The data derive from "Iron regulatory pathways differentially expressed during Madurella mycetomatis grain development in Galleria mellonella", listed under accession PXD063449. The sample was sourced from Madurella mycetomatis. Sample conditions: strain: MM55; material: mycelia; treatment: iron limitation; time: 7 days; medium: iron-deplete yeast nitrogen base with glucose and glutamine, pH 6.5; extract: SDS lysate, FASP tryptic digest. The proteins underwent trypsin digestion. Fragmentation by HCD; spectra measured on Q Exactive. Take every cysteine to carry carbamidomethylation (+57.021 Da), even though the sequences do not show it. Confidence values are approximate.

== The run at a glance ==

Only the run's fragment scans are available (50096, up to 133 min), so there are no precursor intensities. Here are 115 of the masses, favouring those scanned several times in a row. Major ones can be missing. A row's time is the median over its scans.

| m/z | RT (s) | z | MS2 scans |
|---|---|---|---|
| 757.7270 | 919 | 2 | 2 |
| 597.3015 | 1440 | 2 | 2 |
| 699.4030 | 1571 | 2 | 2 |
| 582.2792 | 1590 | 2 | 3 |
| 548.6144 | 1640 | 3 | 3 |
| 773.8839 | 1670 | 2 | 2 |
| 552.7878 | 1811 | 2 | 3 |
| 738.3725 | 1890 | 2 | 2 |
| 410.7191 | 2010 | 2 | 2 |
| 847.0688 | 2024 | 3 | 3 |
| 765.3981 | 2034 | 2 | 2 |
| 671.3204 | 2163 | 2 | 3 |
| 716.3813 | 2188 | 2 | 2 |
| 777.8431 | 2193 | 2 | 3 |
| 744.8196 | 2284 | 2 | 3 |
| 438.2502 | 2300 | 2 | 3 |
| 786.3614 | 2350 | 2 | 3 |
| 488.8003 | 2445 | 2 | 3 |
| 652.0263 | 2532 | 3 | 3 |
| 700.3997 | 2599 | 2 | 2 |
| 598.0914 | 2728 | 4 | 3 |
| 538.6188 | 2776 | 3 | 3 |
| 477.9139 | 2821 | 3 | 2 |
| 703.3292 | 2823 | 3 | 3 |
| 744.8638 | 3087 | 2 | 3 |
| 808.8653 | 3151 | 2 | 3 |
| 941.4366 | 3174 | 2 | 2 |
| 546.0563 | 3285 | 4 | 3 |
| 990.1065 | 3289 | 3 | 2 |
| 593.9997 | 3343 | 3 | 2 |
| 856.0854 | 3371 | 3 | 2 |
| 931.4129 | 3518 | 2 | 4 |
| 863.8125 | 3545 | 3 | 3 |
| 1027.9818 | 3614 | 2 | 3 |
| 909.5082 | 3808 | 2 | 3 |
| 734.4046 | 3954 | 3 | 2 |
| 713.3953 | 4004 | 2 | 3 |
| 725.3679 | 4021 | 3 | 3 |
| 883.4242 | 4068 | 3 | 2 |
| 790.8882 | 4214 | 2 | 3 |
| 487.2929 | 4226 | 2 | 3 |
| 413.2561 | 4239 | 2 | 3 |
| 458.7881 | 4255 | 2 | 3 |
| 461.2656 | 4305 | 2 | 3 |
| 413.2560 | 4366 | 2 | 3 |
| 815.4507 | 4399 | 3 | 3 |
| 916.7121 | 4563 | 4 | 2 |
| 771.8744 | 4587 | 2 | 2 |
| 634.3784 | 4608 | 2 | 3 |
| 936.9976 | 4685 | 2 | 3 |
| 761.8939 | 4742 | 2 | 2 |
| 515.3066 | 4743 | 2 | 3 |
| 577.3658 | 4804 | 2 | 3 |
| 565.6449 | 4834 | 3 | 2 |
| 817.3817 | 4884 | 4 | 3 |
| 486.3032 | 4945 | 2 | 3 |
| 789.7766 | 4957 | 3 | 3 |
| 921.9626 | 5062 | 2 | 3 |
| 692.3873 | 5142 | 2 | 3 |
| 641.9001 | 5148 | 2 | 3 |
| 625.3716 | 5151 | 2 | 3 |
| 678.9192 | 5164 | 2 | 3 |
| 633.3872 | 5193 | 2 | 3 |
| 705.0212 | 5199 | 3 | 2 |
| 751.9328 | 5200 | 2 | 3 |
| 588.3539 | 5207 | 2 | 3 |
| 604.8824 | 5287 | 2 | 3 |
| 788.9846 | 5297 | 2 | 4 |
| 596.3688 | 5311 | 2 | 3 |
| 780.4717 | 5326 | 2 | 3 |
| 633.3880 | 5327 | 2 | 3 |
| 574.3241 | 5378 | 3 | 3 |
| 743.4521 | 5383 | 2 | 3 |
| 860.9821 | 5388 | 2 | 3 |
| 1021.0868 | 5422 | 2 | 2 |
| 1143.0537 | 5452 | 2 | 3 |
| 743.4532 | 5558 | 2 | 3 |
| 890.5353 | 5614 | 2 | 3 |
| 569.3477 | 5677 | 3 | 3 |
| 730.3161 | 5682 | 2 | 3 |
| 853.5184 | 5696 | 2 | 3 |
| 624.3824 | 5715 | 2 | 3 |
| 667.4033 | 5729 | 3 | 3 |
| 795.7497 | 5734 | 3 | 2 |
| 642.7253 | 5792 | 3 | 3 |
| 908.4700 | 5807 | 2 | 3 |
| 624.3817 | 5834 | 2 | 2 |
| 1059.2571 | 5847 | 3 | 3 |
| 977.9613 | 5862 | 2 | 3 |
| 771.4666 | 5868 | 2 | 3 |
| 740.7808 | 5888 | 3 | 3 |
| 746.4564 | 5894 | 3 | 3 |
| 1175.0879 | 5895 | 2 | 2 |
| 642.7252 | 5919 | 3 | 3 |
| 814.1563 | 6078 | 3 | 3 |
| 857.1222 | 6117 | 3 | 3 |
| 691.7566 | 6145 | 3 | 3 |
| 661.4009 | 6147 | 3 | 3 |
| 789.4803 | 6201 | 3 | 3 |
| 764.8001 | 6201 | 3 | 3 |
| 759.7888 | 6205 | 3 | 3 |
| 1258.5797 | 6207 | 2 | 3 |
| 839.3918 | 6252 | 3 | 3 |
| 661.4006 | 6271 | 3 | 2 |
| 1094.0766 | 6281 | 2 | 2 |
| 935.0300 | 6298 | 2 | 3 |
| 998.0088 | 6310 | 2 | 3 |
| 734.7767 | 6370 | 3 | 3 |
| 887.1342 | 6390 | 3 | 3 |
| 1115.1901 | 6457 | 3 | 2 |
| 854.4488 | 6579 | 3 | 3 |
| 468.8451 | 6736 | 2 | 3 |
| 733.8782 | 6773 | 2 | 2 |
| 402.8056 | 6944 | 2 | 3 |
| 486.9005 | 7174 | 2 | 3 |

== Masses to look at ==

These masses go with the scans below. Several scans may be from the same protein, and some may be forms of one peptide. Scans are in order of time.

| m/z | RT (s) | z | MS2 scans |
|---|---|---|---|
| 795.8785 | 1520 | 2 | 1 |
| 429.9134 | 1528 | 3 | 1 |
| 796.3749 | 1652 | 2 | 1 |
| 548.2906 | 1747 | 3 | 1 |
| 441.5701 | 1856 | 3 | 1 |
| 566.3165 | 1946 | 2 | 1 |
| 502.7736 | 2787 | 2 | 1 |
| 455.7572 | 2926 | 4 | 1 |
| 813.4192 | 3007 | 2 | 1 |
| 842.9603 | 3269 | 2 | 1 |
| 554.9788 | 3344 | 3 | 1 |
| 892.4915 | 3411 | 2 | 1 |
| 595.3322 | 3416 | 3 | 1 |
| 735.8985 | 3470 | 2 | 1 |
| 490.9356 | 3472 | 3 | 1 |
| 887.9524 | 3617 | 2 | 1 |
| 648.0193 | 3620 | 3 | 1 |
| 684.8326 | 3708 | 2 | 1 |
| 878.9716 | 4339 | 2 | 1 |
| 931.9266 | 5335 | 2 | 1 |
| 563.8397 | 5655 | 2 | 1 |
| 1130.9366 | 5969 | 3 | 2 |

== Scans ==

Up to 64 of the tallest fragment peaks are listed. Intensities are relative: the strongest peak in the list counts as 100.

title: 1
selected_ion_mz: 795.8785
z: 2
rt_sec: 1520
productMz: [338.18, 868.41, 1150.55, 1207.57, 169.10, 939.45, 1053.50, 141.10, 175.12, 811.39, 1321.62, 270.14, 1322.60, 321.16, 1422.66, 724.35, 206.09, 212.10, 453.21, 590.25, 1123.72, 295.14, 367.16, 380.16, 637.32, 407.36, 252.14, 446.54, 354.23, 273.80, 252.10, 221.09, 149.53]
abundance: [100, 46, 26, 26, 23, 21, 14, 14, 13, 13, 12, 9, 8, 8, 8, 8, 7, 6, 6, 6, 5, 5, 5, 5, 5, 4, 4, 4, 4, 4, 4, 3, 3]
Proposed peptide: PATNGPNAGSSALDYR
Match confidence: 0.99
From: Inosine-5'-monophosphate dehydrogenase (MMYC01_209257, A0A175VTH6)
Identified fragments: 175.12 y1, 338.18 y2, 453.21 y3, 724.35 y6, 811.39 y7, 868.41 y8, 939.45 y9, 1053.50 y10, 1150.55 y11, 1207.57 y12, 1321.62 y13, 1422.66 y14, 169.10 b2, 270.14 b3, 321.16 y2-NH3, 252.14 b3-H2O, 367.16 b4-NH3, 141.10 a2, 212.10 internal PN

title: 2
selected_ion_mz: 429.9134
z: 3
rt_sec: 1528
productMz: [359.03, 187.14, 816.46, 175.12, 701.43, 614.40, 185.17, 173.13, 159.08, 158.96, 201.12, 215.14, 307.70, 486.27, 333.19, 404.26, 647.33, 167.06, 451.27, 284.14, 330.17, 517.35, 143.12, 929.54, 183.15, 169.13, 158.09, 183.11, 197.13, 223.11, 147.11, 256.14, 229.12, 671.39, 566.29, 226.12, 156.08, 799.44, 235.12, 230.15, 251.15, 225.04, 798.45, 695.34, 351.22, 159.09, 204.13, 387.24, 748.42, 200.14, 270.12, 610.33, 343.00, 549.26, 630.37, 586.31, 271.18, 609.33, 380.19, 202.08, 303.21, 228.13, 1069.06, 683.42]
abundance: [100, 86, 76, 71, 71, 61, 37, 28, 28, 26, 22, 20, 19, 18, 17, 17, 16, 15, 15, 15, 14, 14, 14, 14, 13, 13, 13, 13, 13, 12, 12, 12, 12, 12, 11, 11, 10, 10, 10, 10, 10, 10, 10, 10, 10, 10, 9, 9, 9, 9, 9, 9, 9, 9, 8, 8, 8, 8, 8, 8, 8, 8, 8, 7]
Proposed peptide: SAVTLDSPITKR
Match confidence: 0.99
From: Inosine-5'-monophosphate dehydrogenase (MMYC01_209257, A0A175VTH6)
Identified fragments: 175.12 y1, 303.21 y2, 404.26 y3, 517.35 y4, 614.40 y5, 307.70 y5++, 701.43 y6, 351.22 y6++, 816.46 y7, 929.54 y8, 159.08 b2, 158.09 y1-NH3, 387.24 y3-NH3, 683.42 y6-H2O, 798.45 y7-H2O, 799.44 y7-NH3, 230.15 a3, 330.17 internal TLD

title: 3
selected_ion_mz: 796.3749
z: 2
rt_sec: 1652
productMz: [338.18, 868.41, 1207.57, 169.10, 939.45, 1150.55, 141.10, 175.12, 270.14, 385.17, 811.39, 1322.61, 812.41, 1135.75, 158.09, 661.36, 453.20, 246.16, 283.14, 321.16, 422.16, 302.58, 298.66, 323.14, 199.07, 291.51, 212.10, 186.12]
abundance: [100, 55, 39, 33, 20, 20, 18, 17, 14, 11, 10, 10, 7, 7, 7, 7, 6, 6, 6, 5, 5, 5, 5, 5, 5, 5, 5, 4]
Relative to scan 1, this peptide measures about 0.99 Da heavier. Shared peaks include scan 1's y1, y2, y3, y7, y8, y9, y11 and y12. Moved by the same mass: scan 1's y13 to 1322.61.
Proposed peptide: PATN[+0.9840]GPNAGSSALDYR
Match confidence: 0.90
From: Inosine-5'-monophosphate dehydrogenase (MMYC01_209257, A0A175VTH6)
Identified fragments: 175.12 y1, 338.18 y2, 453.20 y3, 811.39 y7, 868.41 y8, 939.45 y9, 1150.55 y11, 1207.57 y12, 1322.61 y13, 169.10 b2, 270.14 b3, 385.17 b4, 158.09 y1-NH3, 321.16 y2-NH3, 141.10 a2, 212.10 internal PN, 283.14 internal PNA

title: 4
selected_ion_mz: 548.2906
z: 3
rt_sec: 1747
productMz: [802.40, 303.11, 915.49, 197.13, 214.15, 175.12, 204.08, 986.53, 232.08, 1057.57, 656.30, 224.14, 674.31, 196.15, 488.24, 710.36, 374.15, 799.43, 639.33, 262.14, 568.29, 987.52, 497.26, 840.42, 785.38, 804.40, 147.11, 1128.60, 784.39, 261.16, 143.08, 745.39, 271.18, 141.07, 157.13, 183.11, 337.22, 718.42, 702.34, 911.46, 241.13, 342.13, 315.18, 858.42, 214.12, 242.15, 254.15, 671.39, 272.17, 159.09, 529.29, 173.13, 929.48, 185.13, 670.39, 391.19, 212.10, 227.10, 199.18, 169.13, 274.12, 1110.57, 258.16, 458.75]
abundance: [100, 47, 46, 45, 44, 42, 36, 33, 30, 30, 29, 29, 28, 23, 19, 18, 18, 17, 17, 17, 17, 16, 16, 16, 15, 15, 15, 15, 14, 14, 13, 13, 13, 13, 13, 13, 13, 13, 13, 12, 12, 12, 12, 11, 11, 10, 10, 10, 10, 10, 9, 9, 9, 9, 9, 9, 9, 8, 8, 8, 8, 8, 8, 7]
Proposed peptide: QLICAAAIGTRPEDK
Match confidence: 0.99
From: Inosine-5'-monophosphate dehydrogenase (MMYC01_209257, A0A175VTH6)
Identified fragments: 147.11 y1, 262.14 y2, 488.24 y4, 745.39 y6, 802.40 y7, 915.49 y8, 986.53 y9, 1057.57 y10, 529.29 y10++, 1128.60 y11, 242.15 b2, 374.15 y3-NH3, 784.39 y7-H2O, 785.38 y7-NH3, 224.14 b2-H2O, 337.22 b3-H2O, 497.26 b4-H2O, 568.29 b5-H2O, 639.33 b6-H2O, 710.36 b7-H2O, 214.15 a2, 143.08 internal AA, 157.13 internal AI-CO, 185.13 internal AI, 204.08 internal CA-CO, 214.12 internal AAA, 227.10 internal PE, 232.08 internal CA, 274.12 internal IC, 303.11 internal CAA, 315.18 internal GTR, 342.13 internal PED

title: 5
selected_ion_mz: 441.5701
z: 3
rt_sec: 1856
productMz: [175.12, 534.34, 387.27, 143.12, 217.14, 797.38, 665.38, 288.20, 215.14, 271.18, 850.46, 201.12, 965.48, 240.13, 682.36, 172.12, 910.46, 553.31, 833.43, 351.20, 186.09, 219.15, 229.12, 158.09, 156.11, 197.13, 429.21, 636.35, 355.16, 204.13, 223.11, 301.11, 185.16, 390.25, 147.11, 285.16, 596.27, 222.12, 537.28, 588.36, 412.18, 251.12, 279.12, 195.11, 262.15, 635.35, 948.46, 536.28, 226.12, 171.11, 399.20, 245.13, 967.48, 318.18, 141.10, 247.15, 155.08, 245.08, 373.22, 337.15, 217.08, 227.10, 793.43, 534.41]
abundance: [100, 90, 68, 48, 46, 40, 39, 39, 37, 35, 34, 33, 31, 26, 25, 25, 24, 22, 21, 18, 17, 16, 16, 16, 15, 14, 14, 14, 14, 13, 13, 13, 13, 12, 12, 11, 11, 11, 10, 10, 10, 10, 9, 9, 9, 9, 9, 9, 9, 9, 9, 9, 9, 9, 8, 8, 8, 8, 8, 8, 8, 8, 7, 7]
Proposed peptide: AVELLDEYKSR
Match confidence: 0.99
From: Inosine-5'-monophosphate dehydrogenase (MMYC01_209257, A0A175VTH6)
Identified fragments: 175.12 y1, 262.15 y2, 390.25 y3, 553.31 y4, 682.36 y5, 797.38 y6, 399.20 y6++, 910.46 y7, 171.11 b2, 158.09 y1-NH3, 373.22 y3-NH3, 536.28 y4-NH3, 143.12 a2

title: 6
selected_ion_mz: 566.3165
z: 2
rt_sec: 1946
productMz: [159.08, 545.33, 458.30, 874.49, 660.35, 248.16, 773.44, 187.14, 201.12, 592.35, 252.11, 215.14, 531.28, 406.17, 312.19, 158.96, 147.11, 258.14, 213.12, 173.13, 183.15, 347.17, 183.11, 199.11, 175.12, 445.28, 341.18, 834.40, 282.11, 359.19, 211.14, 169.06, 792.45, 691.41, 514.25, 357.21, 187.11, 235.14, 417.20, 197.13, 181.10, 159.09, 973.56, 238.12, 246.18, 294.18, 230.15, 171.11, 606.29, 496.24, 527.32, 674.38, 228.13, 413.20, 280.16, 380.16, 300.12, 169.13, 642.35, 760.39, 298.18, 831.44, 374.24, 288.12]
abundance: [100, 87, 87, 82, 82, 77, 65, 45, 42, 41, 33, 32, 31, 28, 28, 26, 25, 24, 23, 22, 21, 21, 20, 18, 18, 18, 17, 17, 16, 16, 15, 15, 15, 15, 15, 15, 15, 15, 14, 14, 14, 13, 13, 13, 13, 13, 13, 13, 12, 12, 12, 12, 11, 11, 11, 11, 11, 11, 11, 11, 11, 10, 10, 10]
Compared with scan 2, the neutral mass is about 156.10 Da lighter. Recurring here: scan 2's b2. Moved by the same mass: that scan's y2 to 147.11 (y1 here), y3 to 248.16 (y2 here), y5 to 458.30 (y4 here), y6 to 545.33 (y5 here), y7 to 660.35 (y6 here).
Proposed peptide: SAVTLDSPITK
Match confidence: 0.99
From: Inosine-5'-monophosphate dehydrogenase (MMYC01_209257, A0A175VTH6)
Identified fragments: 147.11 y1, 248.16 y2, 458.30 y4, 545.33 y5, 660.35 y6, 773.44 y7, 874.49 y8, 973.56 y9, 159.08 b2, 258.14 b3, 359.19 b4, 527.32 y5-H2O, 642.35 y6-H2O, 341.18 b4-H2O, 230.15 a3, 171.11 internal AV, 173.13 internal VT-CO, 183.11 internal VT-H2O, 183.15 internal PI-CO, 187.14 internal TL-CO, 197.13 internal TL-H2O, 201.12 internal VT, 211.14 internal PI, 215.14 internal TL, 280.16 internal SPI-H2O, 282.11 internal DSP-H2O, 294.18 internal PIT-H2O, 298.18 internal SPI, 300.12 internal DSP, 312.19 internal PIT, 413.20 internal LDSP, 417.20 internal TLDS

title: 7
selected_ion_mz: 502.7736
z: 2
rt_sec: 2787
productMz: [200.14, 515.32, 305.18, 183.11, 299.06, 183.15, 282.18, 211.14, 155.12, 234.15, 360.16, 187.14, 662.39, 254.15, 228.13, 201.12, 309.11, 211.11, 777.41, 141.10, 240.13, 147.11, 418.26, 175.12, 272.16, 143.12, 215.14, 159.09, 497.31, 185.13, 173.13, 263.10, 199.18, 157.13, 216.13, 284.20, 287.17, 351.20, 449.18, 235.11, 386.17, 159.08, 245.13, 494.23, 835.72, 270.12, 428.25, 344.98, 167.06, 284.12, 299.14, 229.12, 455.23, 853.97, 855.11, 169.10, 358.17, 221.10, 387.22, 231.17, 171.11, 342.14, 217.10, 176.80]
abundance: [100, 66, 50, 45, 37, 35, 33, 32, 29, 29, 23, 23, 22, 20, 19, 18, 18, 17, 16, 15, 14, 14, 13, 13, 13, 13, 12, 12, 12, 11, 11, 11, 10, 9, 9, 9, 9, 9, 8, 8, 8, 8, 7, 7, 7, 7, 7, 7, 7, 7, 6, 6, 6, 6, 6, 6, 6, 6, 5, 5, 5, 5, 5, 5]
Proposed peptide: NLDFPLASK
Match confidence: 0.99
From: Inosine-5'-monophosphate dehydrogenase (MMYC01_209257, A0A175VTH6)
Identified fragments: 147.11 y1, 234.15 y2, 305.18 y3, 418.26 y4, 515.32 y5, 662.39 y6, 777.41 y7, 228.13 b2, 216.13 y2-H2O, 287.17 y3-H2O, 201.12 y4-NH3++, 497.31 y5-H2O, 211.11 b2-NH3, 200.14 a2, 254.15 internal LAS-H2O, 272.16 internal LAS, 282.18 internal PLA, 360.16 internal DFP

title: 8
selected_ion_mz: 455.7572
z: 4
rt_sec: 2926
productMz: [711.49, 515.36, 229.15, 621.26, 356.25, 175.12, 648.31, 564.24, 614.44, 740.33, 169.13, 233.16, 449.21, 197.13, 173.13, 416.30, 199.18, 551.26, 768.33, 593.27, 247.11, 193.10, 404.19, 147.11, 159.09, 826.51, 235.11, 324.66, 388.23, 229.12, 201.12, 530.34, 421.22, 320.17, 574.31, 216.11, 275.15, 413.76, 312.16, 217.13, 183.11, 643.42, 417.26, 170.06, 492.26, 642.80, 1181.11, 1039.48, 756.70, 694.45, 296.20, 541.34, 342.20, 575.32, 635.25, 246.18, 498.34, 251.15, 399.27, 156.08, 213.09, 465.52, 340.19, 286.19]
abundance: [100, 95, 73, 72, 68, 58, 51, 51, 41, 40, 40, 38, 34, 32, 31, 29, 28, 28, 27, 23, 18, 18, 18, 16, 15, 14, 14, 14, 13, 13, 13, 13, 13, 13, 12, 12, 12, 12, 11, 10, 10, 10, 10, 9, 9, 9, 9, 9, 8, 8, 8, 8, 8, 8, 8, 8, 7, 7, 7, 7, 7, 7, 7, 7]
Proposed peptide: RYEN[+0.9840]GFILDPVVIKR
Match confidence: 0.99
From: Inosine-5'-monophosphate dehydrogenase (MMYC01_209257, A0A175VTH6)
Identified fragments: 175.12 y1, 416.30 y3, 515.36 y4, 614.44 y5, 711.49 y6, 356.25 y6++, 826.51 y7, 413.76 y7++, 320.17 b2, 449.21 b3, 564.24 b4, 621.26 b5, 768.33 b6, 286.19 y2-NH3, 399.27 y3-NH3, 498.34 y4-NH3, 694.45 y6-NH3, 421.22 a3, 593.27 a5, 740.33 a6, 169.13 internal PV-CO, 197.13 internal PV, 201.12 internal LD-CO, 213.09 internal DP, 229.12 internal LD, 296.20 internal PVV, 312.16 internal DPV, 342.20 internal ILD

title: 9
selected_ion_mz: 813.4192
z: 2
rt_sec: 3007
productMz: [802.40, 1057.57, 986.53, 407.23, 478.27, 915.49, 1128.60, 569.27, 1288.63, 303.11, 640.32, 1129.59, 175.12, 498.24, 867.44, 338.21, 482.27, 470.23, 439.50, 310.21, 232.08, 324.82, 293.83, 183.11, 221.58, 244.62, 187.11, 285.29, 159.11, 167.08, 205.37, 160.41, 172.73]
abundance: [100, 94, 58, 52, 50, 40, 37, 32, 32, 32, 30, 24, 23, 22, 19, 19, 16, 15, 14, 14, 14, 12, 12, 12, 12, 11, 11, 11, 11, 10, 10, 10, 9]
Relative to scan 4, the neutral mass is about 17.03 Da lighter. Recurring here: that scan's y7, y8, y9, y10 and y11.
Proposed peptide: [-17.0265]-QLICAAAIGTRPEDK
Match confidence: 0.90
From: Inosine-5'-monophosphate dehydrogenase (MMYC01_209257, A0A175VTH6)
Identified fragments: 802.40 y7, 915.49 y8, 986.53 y9, 1057.57 y10, 1128.60 y11, 1288.63 y12, 338.21 b3, 498.24 b4, 569.27 b5, 640.32 b6, 470.23 y4-H2O, 310.21 a3, 232.08 internal CA, 303.11 internal CAA

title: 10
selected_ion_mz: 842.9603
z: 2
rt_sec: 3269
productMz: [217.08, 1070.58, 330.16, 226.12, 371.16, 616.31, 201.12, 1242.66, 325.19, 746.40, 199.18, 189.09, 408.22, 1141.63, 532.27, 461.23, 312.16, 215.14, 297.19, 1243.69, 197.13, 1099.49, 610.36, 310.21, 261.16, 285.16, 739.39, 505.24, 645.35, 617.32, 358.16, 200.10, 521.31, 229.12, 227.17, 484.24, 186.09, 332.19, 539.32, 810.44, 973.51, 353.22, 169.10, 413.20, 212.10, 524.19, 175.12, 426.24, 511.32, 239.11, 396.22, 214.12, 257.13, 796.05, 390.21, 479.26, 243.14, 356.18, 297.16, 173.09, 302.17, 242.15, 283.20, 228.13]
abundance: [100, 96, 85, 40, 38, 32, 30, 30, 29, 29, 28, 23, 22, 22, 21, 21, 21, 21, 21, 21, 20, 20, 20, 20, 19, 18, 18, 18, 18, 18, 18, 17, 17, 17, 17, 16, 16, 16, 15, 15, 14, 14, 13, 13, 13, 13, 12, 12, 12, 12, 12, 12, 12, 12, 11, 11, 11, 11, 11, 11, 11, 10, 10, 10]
Proposed peptide: TDLITAPAGVTLAEANK
Match confidence: 0.99
From: Inosine-5'-monophosphate dehydrogenase (MMYC01_209257, A0A175VTH6)
Identified fragments: 261.16 y2, 332.19 y3, 461.23 y4, 532.27 y5, 645.35 y6, 746.40 y7, 973.51 y10, 1070.58 y11, 1141.63 y12, 1242.66 y13, 217.08 b2, 330.16 b3, 312.16 b3-H2O, 189.09 a2, 302.17 a3, 226.12 internal PAG, 228.13 internal AGV, 297.16 internal APAG, 325.19 internal PAGV, 539.32 internal PAGVTL

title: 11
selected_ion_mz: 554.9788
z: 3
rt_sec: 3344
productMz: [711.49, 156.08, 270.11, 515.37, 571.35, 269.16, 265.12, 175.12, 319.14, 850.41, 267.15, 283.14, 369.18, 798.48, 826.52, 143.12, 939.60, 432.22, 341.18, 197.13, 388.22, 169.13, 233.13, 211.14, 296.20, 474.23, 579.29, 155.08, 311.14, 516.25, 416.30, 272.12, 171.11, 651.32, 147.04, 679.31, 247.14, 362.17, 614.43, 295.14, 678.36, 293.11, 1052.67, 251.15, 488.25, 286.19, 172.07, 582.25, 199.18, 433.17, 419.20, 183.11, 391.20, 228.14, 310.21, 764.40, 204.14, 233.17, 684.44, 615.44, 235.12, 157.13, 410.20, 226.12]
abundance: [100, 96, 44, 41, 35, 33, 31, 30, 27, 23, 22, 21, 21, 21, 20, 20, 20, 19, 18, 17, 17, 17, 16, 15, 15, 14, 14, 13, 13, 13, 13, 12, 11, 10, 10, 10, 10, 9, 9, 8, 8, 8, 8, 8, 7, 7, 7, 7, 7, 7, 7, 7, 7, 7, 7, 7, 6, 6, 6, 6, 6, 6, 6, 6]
Compared with scan 8, this peptide measures about 157.09 Da lighter. Shared peaks include that scan's y1, y3, y4, y5, y6 and y7.
Proposed peptide: YENGFILDPVVIKR
Match confidence: 0.99
From: Inosine-5'-monophosphate dehydrogenase (MMYC01_209257, A0A175VTH6)
Identified fragments: 175.12 y1, 416.30 y3, 515.37 y4, 614.43 y5, 711.49 y6, 826.52 y7, 939.60 y8, 1052.67 y9, 293.11 b2, 286.19 y2-NH3, 265.12 a2, 296.20 internal PVV, 319.14 internal NGF, 432.22 internal NGFI

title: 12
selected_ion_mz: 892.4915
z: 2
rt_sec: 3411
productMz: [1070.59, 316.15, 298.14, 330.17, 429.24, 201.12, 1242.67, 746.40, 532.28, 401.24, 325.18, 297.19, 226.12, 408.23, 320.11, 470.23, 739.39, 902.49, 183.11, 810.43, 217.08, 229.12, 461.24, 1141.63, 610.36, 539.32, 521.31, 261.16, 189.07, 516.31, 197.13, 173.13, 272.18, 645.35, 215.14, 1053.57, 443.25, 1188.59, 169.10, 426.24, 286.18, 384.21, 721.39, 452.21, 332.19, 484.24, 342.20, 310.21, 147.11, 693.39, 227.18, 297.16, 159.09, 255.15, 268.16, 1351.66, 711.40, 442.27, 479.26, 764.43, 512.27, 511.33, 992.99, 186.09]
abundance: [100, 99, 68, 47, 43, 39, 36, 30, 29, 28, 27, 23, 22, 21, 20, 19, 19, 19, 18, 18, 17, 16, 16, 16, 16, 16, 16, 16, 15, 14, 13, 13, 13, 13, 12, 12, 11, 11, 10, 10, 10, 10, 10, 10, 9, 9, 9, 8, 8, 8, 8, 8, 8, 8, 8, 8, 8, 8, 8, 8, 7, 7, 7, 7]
Against scan 10, this peptide measures about 99.06 Da heavier. Shared peaks include that scan's y3, y4, y5, y6, y7, y11, y12 and y13. Moved by the same mass: scan 10's b2 to 316.15 (b3 here), b3 to 429.24 (b4 here).
Proposed peptide: VTDLITAPAGVTLAEANK
Match confidence: 0.99
From: Inosine-5'-monophosphate dehydrogenase (MMYC01_209257, A0A175VTH6)
Identified fragments: 147.11 y1, 261.16 y2, 332.19 y3, 461.24 y4, 532.28 y5, 645.35 y6, 746.40 y7, 902.49 y9, 1070.59 y11, 1141.63 y12, 1242.67 y13, 201.12 b2, 316.15 b3, 429.24 b4, 1053.57 y11-NH3, 183.11 b2-H2O, 298.14 b3-H2O, 173.13 a2, 169.10 internal AP, 186.09 internal AN, 197.13 internal IT-H2O, 215.14 internal IT, 217.08 internal TD, 226.12 internal PAG, 227.18 internal LI, 229.12 internal DL, 268.16 internal ITA-H2O, 286.18 internal ITA, 297.16 internal APAG, 325.18 internal PAGV, 330.17 internal TDL, 342.20 internal DLI, 426.24 internal PAGVT, 443.25 internal TDLI, 539.32 internal PAGVTL

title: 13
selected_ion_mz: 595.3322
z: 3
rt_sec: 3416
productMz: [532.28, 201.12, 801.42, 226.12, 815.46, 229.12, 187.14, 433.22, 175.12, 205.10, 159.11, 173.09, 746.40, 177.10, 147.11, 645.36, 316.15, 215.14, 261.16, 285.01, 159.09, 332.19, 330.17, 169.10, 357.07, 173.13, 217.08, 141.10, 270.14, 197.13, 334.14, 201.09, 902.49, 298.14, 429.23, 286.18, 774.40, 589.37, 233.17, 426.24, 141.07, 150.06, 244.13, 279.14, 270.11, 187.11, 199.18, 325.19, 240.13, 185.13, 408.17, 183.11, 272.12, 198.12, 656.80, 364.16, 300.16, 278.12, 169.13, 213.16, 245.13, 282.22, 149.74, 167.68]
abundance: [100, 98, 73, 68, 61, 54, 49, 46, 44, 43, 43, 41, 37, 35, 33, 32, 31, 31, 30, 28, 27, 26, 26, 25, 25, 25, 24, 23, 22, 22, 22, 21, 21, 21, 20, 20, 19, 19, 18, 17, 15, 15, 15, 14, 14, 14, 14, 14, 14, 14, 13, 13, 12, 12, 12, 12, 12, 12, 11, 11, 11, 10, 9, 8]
Same neutral mass as scan 12, in a different charge state and at about the same time. Recurring here: scan 12's b4, y1, y2, y3, y5, y6, y7 and y9.
Proposed peptide: VTDLITAPAGVTLAEANK
Match confidence: 0.99
From: Inosine-5'-monophosphate dehydrogenase (MMYC01_209257, A0A175VTH6)
Identified fragments: 147.11 y1, 261.16 y2, 332.19 y3, 532.28 y5, 645.36 y6, 746.40 y7, 902.49 y9, 201.12 b2, 316.15 b3, 429.23 b4, 244.13 y2-NH3, 183.11 b2-H2O, 298.14 b3-H2O, 173.13 a2, 226.12 internal PAG, 240.13 internal APA, 270.14 internal TAP, 272.12 internal AEA, 286.18 internal ITA, 325.19 internal PAGV, 330.17 internal TDL, 426.24 internal PAGVT

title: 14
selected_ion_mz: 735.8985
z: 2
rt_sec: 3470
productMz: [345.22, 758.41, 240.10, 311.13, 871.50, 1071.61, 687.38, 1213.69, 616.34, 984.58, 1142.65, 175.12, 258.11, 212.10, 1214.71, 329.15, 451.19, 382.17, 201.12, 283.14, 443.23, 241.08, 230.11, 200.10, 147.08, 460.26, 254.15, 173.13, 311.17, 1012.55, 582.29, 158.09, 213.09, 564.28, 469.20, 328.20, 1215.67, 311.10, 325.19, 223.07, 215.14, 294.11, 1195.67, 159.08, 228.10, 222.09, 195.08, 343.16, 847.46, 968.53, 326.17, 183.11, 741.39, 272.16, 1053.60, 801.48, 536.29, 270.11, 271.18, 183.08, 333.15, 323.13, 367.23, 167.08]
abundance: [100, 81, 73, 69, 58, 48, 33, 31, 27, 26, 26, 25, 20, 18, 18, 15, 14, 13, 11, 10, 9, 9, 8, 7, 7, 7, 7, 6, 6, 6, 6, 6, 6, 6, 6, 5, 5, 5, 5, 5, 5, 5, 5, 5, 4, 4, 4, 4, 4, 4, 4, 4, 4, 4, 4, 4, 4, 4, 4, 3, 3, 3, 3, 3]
Proposed peptide: EQAASLIAAGVDGLR
Match confidence: 0.99
From: Inosine-5'-monophosphate dehydrogenase (MMYC01_209257, A0A175VTH6)
Identified fragments: 175.12 y1, 345.22 y3, 460.26 y4, 616.34 y6, 687.38 y7, 758.41 y8, 871.50 y9, 984.58 y10, 1071.61 y11, 1142.65 y12, 1213.69 y13, 258.11 b2, 329.15 b3, 158.09 y1-NH3, 271.18 y2-NH3, 328.20 y3-NH3, 443.23 y4-NH3, 741.39 y8-NH3, 1053.60 y11-H2O, 1195.67 y13-H2O, 240.10 b2-H2O, 241.08 b2-NH3, 311.13 b3-H2O, 382.17 b4-H2O, 469.20 b5-H2O, 582.29 b6-H2O, 230.11 a2, 159.08 internal AS, 173.13 internal SL-CO, 183.11 internal SL-H2O, 200.10 internal QA, 201.12 internal SL, 254.15 internal ASL-H2O, 272.16 internal ASL, 343.16 internal AGVD

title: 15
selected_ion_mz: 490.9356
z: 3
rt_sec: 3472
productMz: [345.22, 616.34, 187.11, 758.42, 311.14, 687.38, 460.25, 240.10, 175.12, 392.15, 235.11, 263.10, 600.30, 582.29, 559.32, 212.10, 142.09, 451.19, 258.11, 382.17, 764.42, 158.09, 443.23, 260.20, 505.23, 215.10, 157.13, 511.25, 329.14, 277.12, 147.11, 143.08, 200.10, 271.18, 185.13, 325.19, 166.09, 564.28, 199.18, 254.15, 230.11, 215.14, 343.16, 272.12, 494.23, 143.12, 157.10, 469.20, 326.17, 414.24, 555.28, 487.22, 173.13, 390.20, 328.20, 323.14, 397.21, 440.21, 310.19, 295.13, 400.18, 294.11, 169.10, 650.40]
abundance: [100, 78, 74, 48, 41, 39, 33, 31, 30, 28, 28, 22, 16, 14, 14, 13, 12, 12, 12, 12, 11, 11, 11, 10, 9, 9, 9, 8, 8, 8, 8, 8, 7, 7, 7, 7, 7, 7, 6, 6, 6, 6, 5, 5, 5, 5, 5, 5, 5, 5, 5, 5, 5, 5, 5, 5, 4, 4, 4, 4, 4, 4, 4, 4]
Same neutral mass as scan 14, at another charge and at about the same time. The peaks in common include scan 14's b2, b3, y1, y3, y4, y6, y7 and y8.
Proposed peptide: EQAASLIAAGVDGLR
Match confidence: 0.99
From: Inosine-5'-monophosphate dehydrogenase (MMYC01_209257, A0A175VTH6)
Identified fragments: 175.12 y1, 345.22 y3, 460.25 y4, 559.32 y5, 616.34 y6, 687.38 y7, 758.42 y8, 258.11 b2, 329.14 b3, 400.18 b4, 487.22 b5, 600.30 b6, 158.09 y1-NH3, 271.18 y2-NH3, 328.20 y3-NH3, 443.23 y4-NH3, 240.10 b2-H2O, 311.14 b3-H2O, 382.17 b4-H2O, 469.20 b5-H2O, 582.29 b6-H2O, 230.11 a2, 143.08 internal AA, 157.10 internal GV, 157.13 internal IA-CO, 185.13 internal IA, 187.11 internal VD-CO, 200.10 internal QA, 215.10 internal VD, 272.12 internal GVD, 343.16 internal AGVD

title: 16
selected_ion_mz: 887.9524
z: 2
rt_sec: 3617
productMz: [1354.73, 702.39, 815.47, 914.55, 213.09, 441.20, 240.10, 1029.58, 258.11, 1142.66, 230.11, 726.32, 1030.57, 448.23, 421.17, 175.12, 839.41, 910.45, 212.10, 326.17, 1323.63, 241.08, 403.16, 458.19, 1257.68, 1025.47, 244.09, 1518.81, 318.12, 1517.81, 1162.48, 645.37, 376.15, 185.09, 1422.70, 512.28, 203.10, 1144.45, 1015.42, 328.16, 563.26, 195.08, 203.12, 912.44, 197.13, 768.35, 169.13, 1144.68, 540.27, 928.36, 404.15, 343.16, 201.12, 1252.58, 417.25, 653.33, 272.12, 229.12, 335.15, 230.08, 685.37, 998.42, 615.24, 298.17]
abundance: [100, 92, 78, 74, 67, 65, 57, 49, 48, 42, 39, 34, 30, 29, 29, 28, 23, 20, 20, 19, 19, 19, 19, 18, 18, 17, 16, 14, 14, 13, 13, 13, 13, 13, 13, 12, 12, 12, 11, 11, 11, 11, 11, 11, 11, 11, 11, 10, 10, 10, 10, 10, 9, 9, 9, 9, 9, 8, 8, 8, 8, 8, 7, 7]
Proposed peptide: QEYPDLDVIGGNVVTR
Match confidence: 0.99
From: Inosine-5'-monophosphate dehydrogenase (MMYC01_209257, A0A175VTH6)
Identified fragments: 175.12 y1, 645.37 y6, 702.39 y7, 815.47 y8, 914.55 y9, 1029.58 y10, 1142.66 y11, 1257.68 y12, 1354.73 y13, 1517.81 y14, 258.11 b2, 421.17 b3, 685.37 y7-NH3, 240.10 b2-H2O, 241.08 b2-NH3, 403.16 b3-H2O, 404.15 b3-NH3, 615.24 b5-H2O, 230.11 a2, 185.09 internal PD-CO, 201.12 internal VT, 213.09 internal PD, 229.12 internal DL, 326.17 internal PDL, 328.16 internal GGNV, 376.15 internal YPD, 441.20 internal PDLD, 540.27 internal PDLDV, 1518.81 y14 isotope

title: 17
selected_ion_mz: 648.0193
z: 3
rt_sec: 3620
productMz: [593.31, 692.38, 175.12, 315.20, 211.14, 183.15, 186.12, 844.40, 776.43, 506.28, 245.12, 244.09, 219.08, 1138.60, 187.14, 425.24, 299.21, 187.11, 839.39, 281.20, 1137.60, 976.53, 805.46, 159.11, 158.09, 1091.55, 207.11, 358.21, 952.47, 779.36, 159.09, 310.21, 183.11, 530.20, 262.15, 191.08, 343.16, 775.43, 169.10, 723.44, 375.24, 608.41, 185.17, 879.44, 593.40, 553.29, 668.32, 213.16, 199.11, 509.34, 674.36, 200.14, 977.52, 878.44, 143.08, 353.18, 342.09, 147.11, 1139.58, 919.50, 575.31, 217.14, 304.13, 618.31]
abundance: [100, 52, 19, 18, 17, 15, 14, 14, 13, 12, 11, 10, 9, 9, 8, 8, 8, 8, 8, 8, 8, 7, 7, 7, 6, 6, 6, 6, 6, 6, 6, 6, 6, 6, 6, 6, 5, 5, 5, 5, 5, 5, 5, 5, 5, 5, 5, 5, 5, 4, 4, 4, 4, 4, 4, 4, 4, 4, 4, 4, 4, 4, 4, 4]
Proposed peptide: GKLPIVDQDGNLVSMISR
Match confidence: 0.99
From: Inosine-5'-monophosphate dehydrogenase (MMYC01_209257, A0A175VTH6)
Identified fragments: 175.12 y1, 262.15 y2, 375.24 y3, 506.28 y4, 593.31 y5, 692.38 y6, 805.46 y7, 919.50 y8, 976.53 y9, 1091.55 y10, 186.12 b2, 299.21 b3, 509.34 b5, 608.41 b6, 723.44 b7, 1137.60 b11, 158.09 y1-NH3, 245.12 y2-NH3, 358.21 y3-NH3, 674.36 y6-H2O, 169.10 b2-NH3, 281.20 b3-H2O, 159.11 internal VS-CO, 183.15 internal LP-CO, 185.17 internal IV-CO, 187.11 internal VS, 191.08 internal SM-CO, 211.14 internal LP, 213.16 internal IV, 219.08 internal SM, 244.09 internal DQ, 310.21 internal PIV, 343.16 internal VDQ, 425.24 internal PIVD, 553.29 internal PIVDQ, 668.32 internal PIVDQD, 1138.60 b11 isotope

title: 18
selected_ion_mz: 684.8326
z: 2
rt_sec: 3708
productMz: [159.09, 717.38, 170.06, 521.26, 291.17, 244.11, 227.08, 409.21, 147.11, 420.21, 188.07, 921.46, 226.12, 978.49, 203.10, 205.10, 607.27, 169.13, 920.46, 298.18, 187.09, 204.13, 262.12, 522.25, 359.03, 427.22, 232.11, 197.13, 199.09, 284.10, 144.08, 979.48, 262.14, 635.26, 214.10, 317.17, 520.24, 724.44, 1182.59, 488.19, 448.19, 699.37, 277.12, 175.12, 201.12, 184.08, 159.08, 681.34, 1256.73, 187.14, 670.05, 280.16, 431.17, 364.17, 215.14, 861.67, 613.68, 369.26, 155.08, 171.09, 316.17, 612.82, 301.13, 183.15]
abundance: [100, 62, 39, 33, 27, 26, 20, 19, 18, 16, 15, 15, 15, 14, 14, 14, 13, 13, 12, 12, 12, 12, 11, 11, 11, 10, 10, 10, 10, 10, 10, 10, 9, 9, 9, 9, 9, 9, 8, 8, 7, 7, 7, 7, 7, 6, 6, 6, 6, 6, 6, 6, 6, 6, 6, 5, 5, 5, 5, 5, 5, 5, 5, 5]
Proposed peptide: WGFGGFPVTESGK
Match confidence: 0.99
From: Inosine-5'-monophosphate dehydrogenase (MMYC01_209257, A0A175VTH6)
Identified fragments: 147.11 y1, 204.13 y2, 291.17 y3, 420.21 y4, 521.26 y5, 717.38 y7, 921.46 y9, 978.49 y10, 1182.59 y12, 244.11 b2, 448.19 b4, 699.37 y7-H2O, 169.13 internal PV-CO, 197.13 internal PV, 201.12 internal VT, 205.10 internal GF, 262.12 internal GFG, 280.16 internal PVT-H2O, 298.18 internal PVT, 427.22 internal PVTE, 159.09 immonium W

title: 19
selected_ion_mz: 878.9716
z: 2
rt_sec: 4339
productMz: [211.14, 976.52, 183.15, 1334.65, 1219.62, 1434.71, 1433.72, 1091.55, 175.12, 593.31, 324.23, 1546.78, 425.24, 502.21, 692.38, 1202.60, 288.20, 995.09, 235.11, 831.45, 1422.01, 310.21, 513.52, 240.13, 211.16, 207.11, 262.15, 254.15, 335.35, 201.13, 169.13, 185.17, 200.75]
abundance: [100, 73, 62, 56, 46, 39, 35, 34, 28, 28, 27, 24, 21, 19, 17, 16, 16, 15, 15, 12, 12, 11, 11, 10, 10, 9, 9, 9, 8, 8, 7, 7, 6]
Against scan 17, the neutral mass is about 185.11 Da lighter. Recurring here: scan 17's y1, y2, y5, y6, y9 and y10. Moved by the same mass: that scan's b5 to 324.23 (b3 here).
Proposed peptide: LPIVDQDGNLVSMISR
Match confidence: 0.90
From: Inosine-5'-monophosphate dehydrogenase (MMYC01_209257, A0A175VTH6)
Identified fragments: 175.12 y1, 262.15 y2, 593.31 y5, 692.38 y6, 976.52 y9, 1091.55 y10, 1219.62 y11, 1334.65 y12, 1433.72 y13, 1546.78 y14, 211.14 b2, 324.23 b3, 1202.60 y11-NH3, 183.15 a2, 201.13 internal IS, 310.21 internal PIV, 425.24 internal PIVD

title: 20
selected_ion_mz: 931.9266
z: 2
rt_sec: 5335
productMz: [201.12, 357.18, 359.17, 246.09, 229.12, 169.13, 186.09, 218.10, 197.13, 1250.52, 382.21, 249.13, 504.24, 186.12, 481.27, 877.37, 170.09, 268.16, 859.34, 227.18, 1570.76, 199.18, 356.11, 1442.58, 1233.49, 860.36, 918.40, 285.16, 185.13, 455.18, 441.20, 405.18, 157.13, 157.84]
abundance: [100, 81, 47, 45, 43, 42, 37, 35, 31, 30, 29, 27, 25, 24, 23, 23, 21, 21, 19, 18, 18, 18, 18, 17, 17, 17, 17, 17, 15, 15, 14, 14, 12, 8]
Proposed peptide: DIQFEEDLDQPVANVM
Match confidence: 0.80
From: Inosine-5'-monophosphate dehydrogenase (MMYC01_209257, A0A175VTH6), if the peptide is right
Identified fragments: 249.13 y2, 229.12 b2, 357.18 b3, 504.24 b4, 877.37 b7, 859.34 b7-H2O, 201.12 a2, 268.16 internal PVA, 285.16 internal VAN, 382.21 internal PVAN, 405.18 internal QFE, 481.27 internal PVANV

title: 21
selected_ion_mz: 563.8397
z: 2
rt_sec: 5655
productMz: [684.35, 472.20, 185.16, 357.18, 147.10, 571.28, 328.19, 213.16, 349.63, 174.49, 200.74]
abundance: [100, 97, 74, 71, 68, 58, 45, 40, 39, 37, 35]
Proposed peptide: LVDAGLDIVVL
Match confidence: 0.60
From: Inosine-5'-monophosphate dehydrogenase (MMYC01_209257, A0A175VTH6), if the peptide is right
Identified fragments: 213.16 b2, 328.19 b3, 684.35 b7, 185.16 a2, 357.18 internal DAGL

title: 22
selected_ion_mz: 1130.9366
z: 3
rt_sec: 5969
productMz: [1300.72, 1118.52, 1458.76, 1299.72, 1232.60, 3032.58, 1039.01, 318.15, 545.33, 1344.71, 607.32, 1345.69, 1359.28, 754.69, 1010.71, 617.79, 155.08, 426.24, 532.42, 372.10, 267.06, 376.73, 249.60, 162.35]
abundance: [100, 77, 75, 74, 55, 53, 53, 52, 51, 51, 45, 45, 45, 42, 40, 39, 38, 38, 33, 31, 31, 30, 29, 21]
Proposed peptide: IHGGLTYNDFLLLPGYIGFPASAVTLDSPITK
Match confidence: 0.60
From: Inosine-5'-monophosphate dehydrogenase (MMYC01_209257, A0A175VTH6), if the peptide is right
Identified fragments: 545.33 y5, 1299.72 y13, 1118.52 b10, 1344.71 b12, 607.32 b11-H2O++, 1458.76 b28-NH3++, 318.15 internal PGY, 426.24 internal PASAV, 1300.72 y13 isotope

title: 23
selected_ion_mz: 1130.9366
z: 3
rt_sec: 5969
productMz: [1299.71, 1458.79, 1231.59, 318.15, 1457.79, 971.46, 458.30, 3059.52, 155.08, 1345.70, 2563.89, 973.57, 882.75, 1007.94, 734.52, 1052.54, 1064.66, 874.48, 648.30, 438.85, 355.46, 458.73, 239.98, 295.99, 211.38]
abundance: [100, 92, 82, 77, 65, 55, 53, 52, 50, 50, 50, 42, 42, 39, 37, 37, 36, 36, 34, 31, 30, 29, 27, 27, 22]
Compared with scan 6, this peptide measures about 2259.17 Da heavier. The peaks in common include scan 6's y4, y8 and y9.
Proposed peptide: IHGGLTYNDFLLLPGYIGFPASAVTLDSPITK
Match confidence: 0.60
From: Inosine-5'-monophosphate dehydrogenase (MMYC01_209257, A0A175VTH6), if the peptide is right
Identified fragments: 458.30 y4, 874.48 y8, 973.57 y9, 1299.71 y13, 971.46 b9, 1231.59 b11, 1457.79 b13, 318.15 internal PGY, 1458.79 b13 isotope

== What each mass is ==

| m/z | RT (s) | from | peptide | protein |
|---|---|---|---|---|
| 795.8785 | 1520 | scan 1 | PATNGPNAGSSALDYR | Inosine-5'-monophosphate dehydrogenase (A0A175VTH6) |
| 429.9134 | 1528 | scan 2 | SAVTLDSPITKR | Inosine-5'-monophosphate dehydrogenase (A0A175VTH6) |
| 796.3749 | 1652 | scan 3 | PATN[+0.9840]GPNAGSSALDYR | Inosine-5'-monophosphate dehydrogenase (A0A175VTH6) |
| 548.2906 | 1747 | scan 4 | QLICAAAIGTRPEDK | Inosine-5'-monophosphate dehydrogenase (A0A175VTH6) |
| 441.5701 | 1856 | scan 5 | AVELLDEYKSR | Inosine-5'-monophosphate dehydrogenase (A0A175VTH6) |
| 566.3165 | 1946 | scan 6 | SAVTLDSPITK | Inosine-5'-monophosphate dehydrogenase (A0A175VTH6) |
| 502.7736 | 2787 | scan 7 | NLDFPLASK | Inosine-5'-monophosphate dehydrogenase (A0A175VTH6) |
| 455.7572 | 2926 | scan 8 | RYEN[+0.9840]GFILDPVVIKR | Inosine-5'-monophosphate dehydrogenase (A0A175VTH6) |
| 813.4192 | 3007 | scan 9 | [-17.0265]-QLICAAAIGTRPEDK | Inosine-5'-monophosphate dehydrogenase (A0A175VTH6) |
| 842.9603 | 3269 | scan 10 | TDLITAPAGVTLAEANK | Inosine-5'-monophosphate dehydrogenase (A0A175VTH6) |
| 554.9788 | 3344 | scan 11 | YENGFILDPVVIKR | Inosine-5'-monophosphate dehydrogenase (A0A175VTH6) |
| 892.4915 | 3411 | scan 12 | VTDLITAPAGVTLAEANK | Inosine-5'-monophosphate dehydrogenase (A0A175VTH6) |
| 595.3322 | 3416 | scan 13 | VTDLITAPAGVTLAEANK | Inosine-5'-monophosphate dehydrogenase (A0A175VTH6) |
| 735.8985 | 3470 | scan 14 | EQAASLIAAGVDGLR | Inosine-5'-monophosphate dehydrogenase (A0A175VTH6) |
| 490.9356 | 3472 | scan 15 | EQAASLIAAGVDGLR | Inosine-5'-monophosphate dehydrogenase (A0A175VTH6) |
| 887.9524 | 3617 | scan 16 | QEYPDLDVIGGNVVTR | Inosine-5'-monophosphate dehydrogenase (A0A175VTH6) |
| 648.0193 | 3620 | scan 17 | GKLPIVDQDGNLVSMISR | Inosine-5'-monophosphate dehydrogenase (A0A175VTH6) |
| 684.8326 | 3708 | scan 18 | WGFGGFPVTESGK | Inosine-5'-monophosphate dehydrogenase (A0A175VTH6) |
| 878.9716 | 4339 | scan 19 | LPIVDQDGNLVSMISR | Inosine-5'-monophosphate dehydrogenase (A0A175VTH6) |
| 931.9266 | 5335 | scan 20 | DIQFEEDLDQPVANVM (uncertain) | Inosine-5'-monophosphate dehydrogenase (A0A175VTH6), if the peptide is right |
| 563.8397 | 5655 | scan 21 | LVDAGLDIVVL (uncertain) | Inosine-5'-monophosphate dehydrogenase (A0A175VTH6), if the peptide is right |
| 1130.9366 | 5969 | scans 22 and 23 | IHGGLTYNDFLLLPGYIGFPASAVTLDSPITK (uncertain) | Inosine-5'-monophosphate dehydrogenase (A0A175VTH6), if the peptide is right |

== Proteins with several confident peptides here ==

- Scans 1, 2, 3, 4, 5, 6, 7, 8, 9, 10, 11, 12, 13, 14, 15, 16, 17, 18 and 19: 15 peptides of Inosine-5'-monophosphate dehydrogenase (MMYC01_209257, A0A175VTH6). These scans cover residues 2-17, 19-29, 63-74, 125-139, 153-165, 194-211, 219-236, 242-250, 256-270 and 305-335 of its 540 residues. Scans 20, 21, 22 and 23 may belong here too.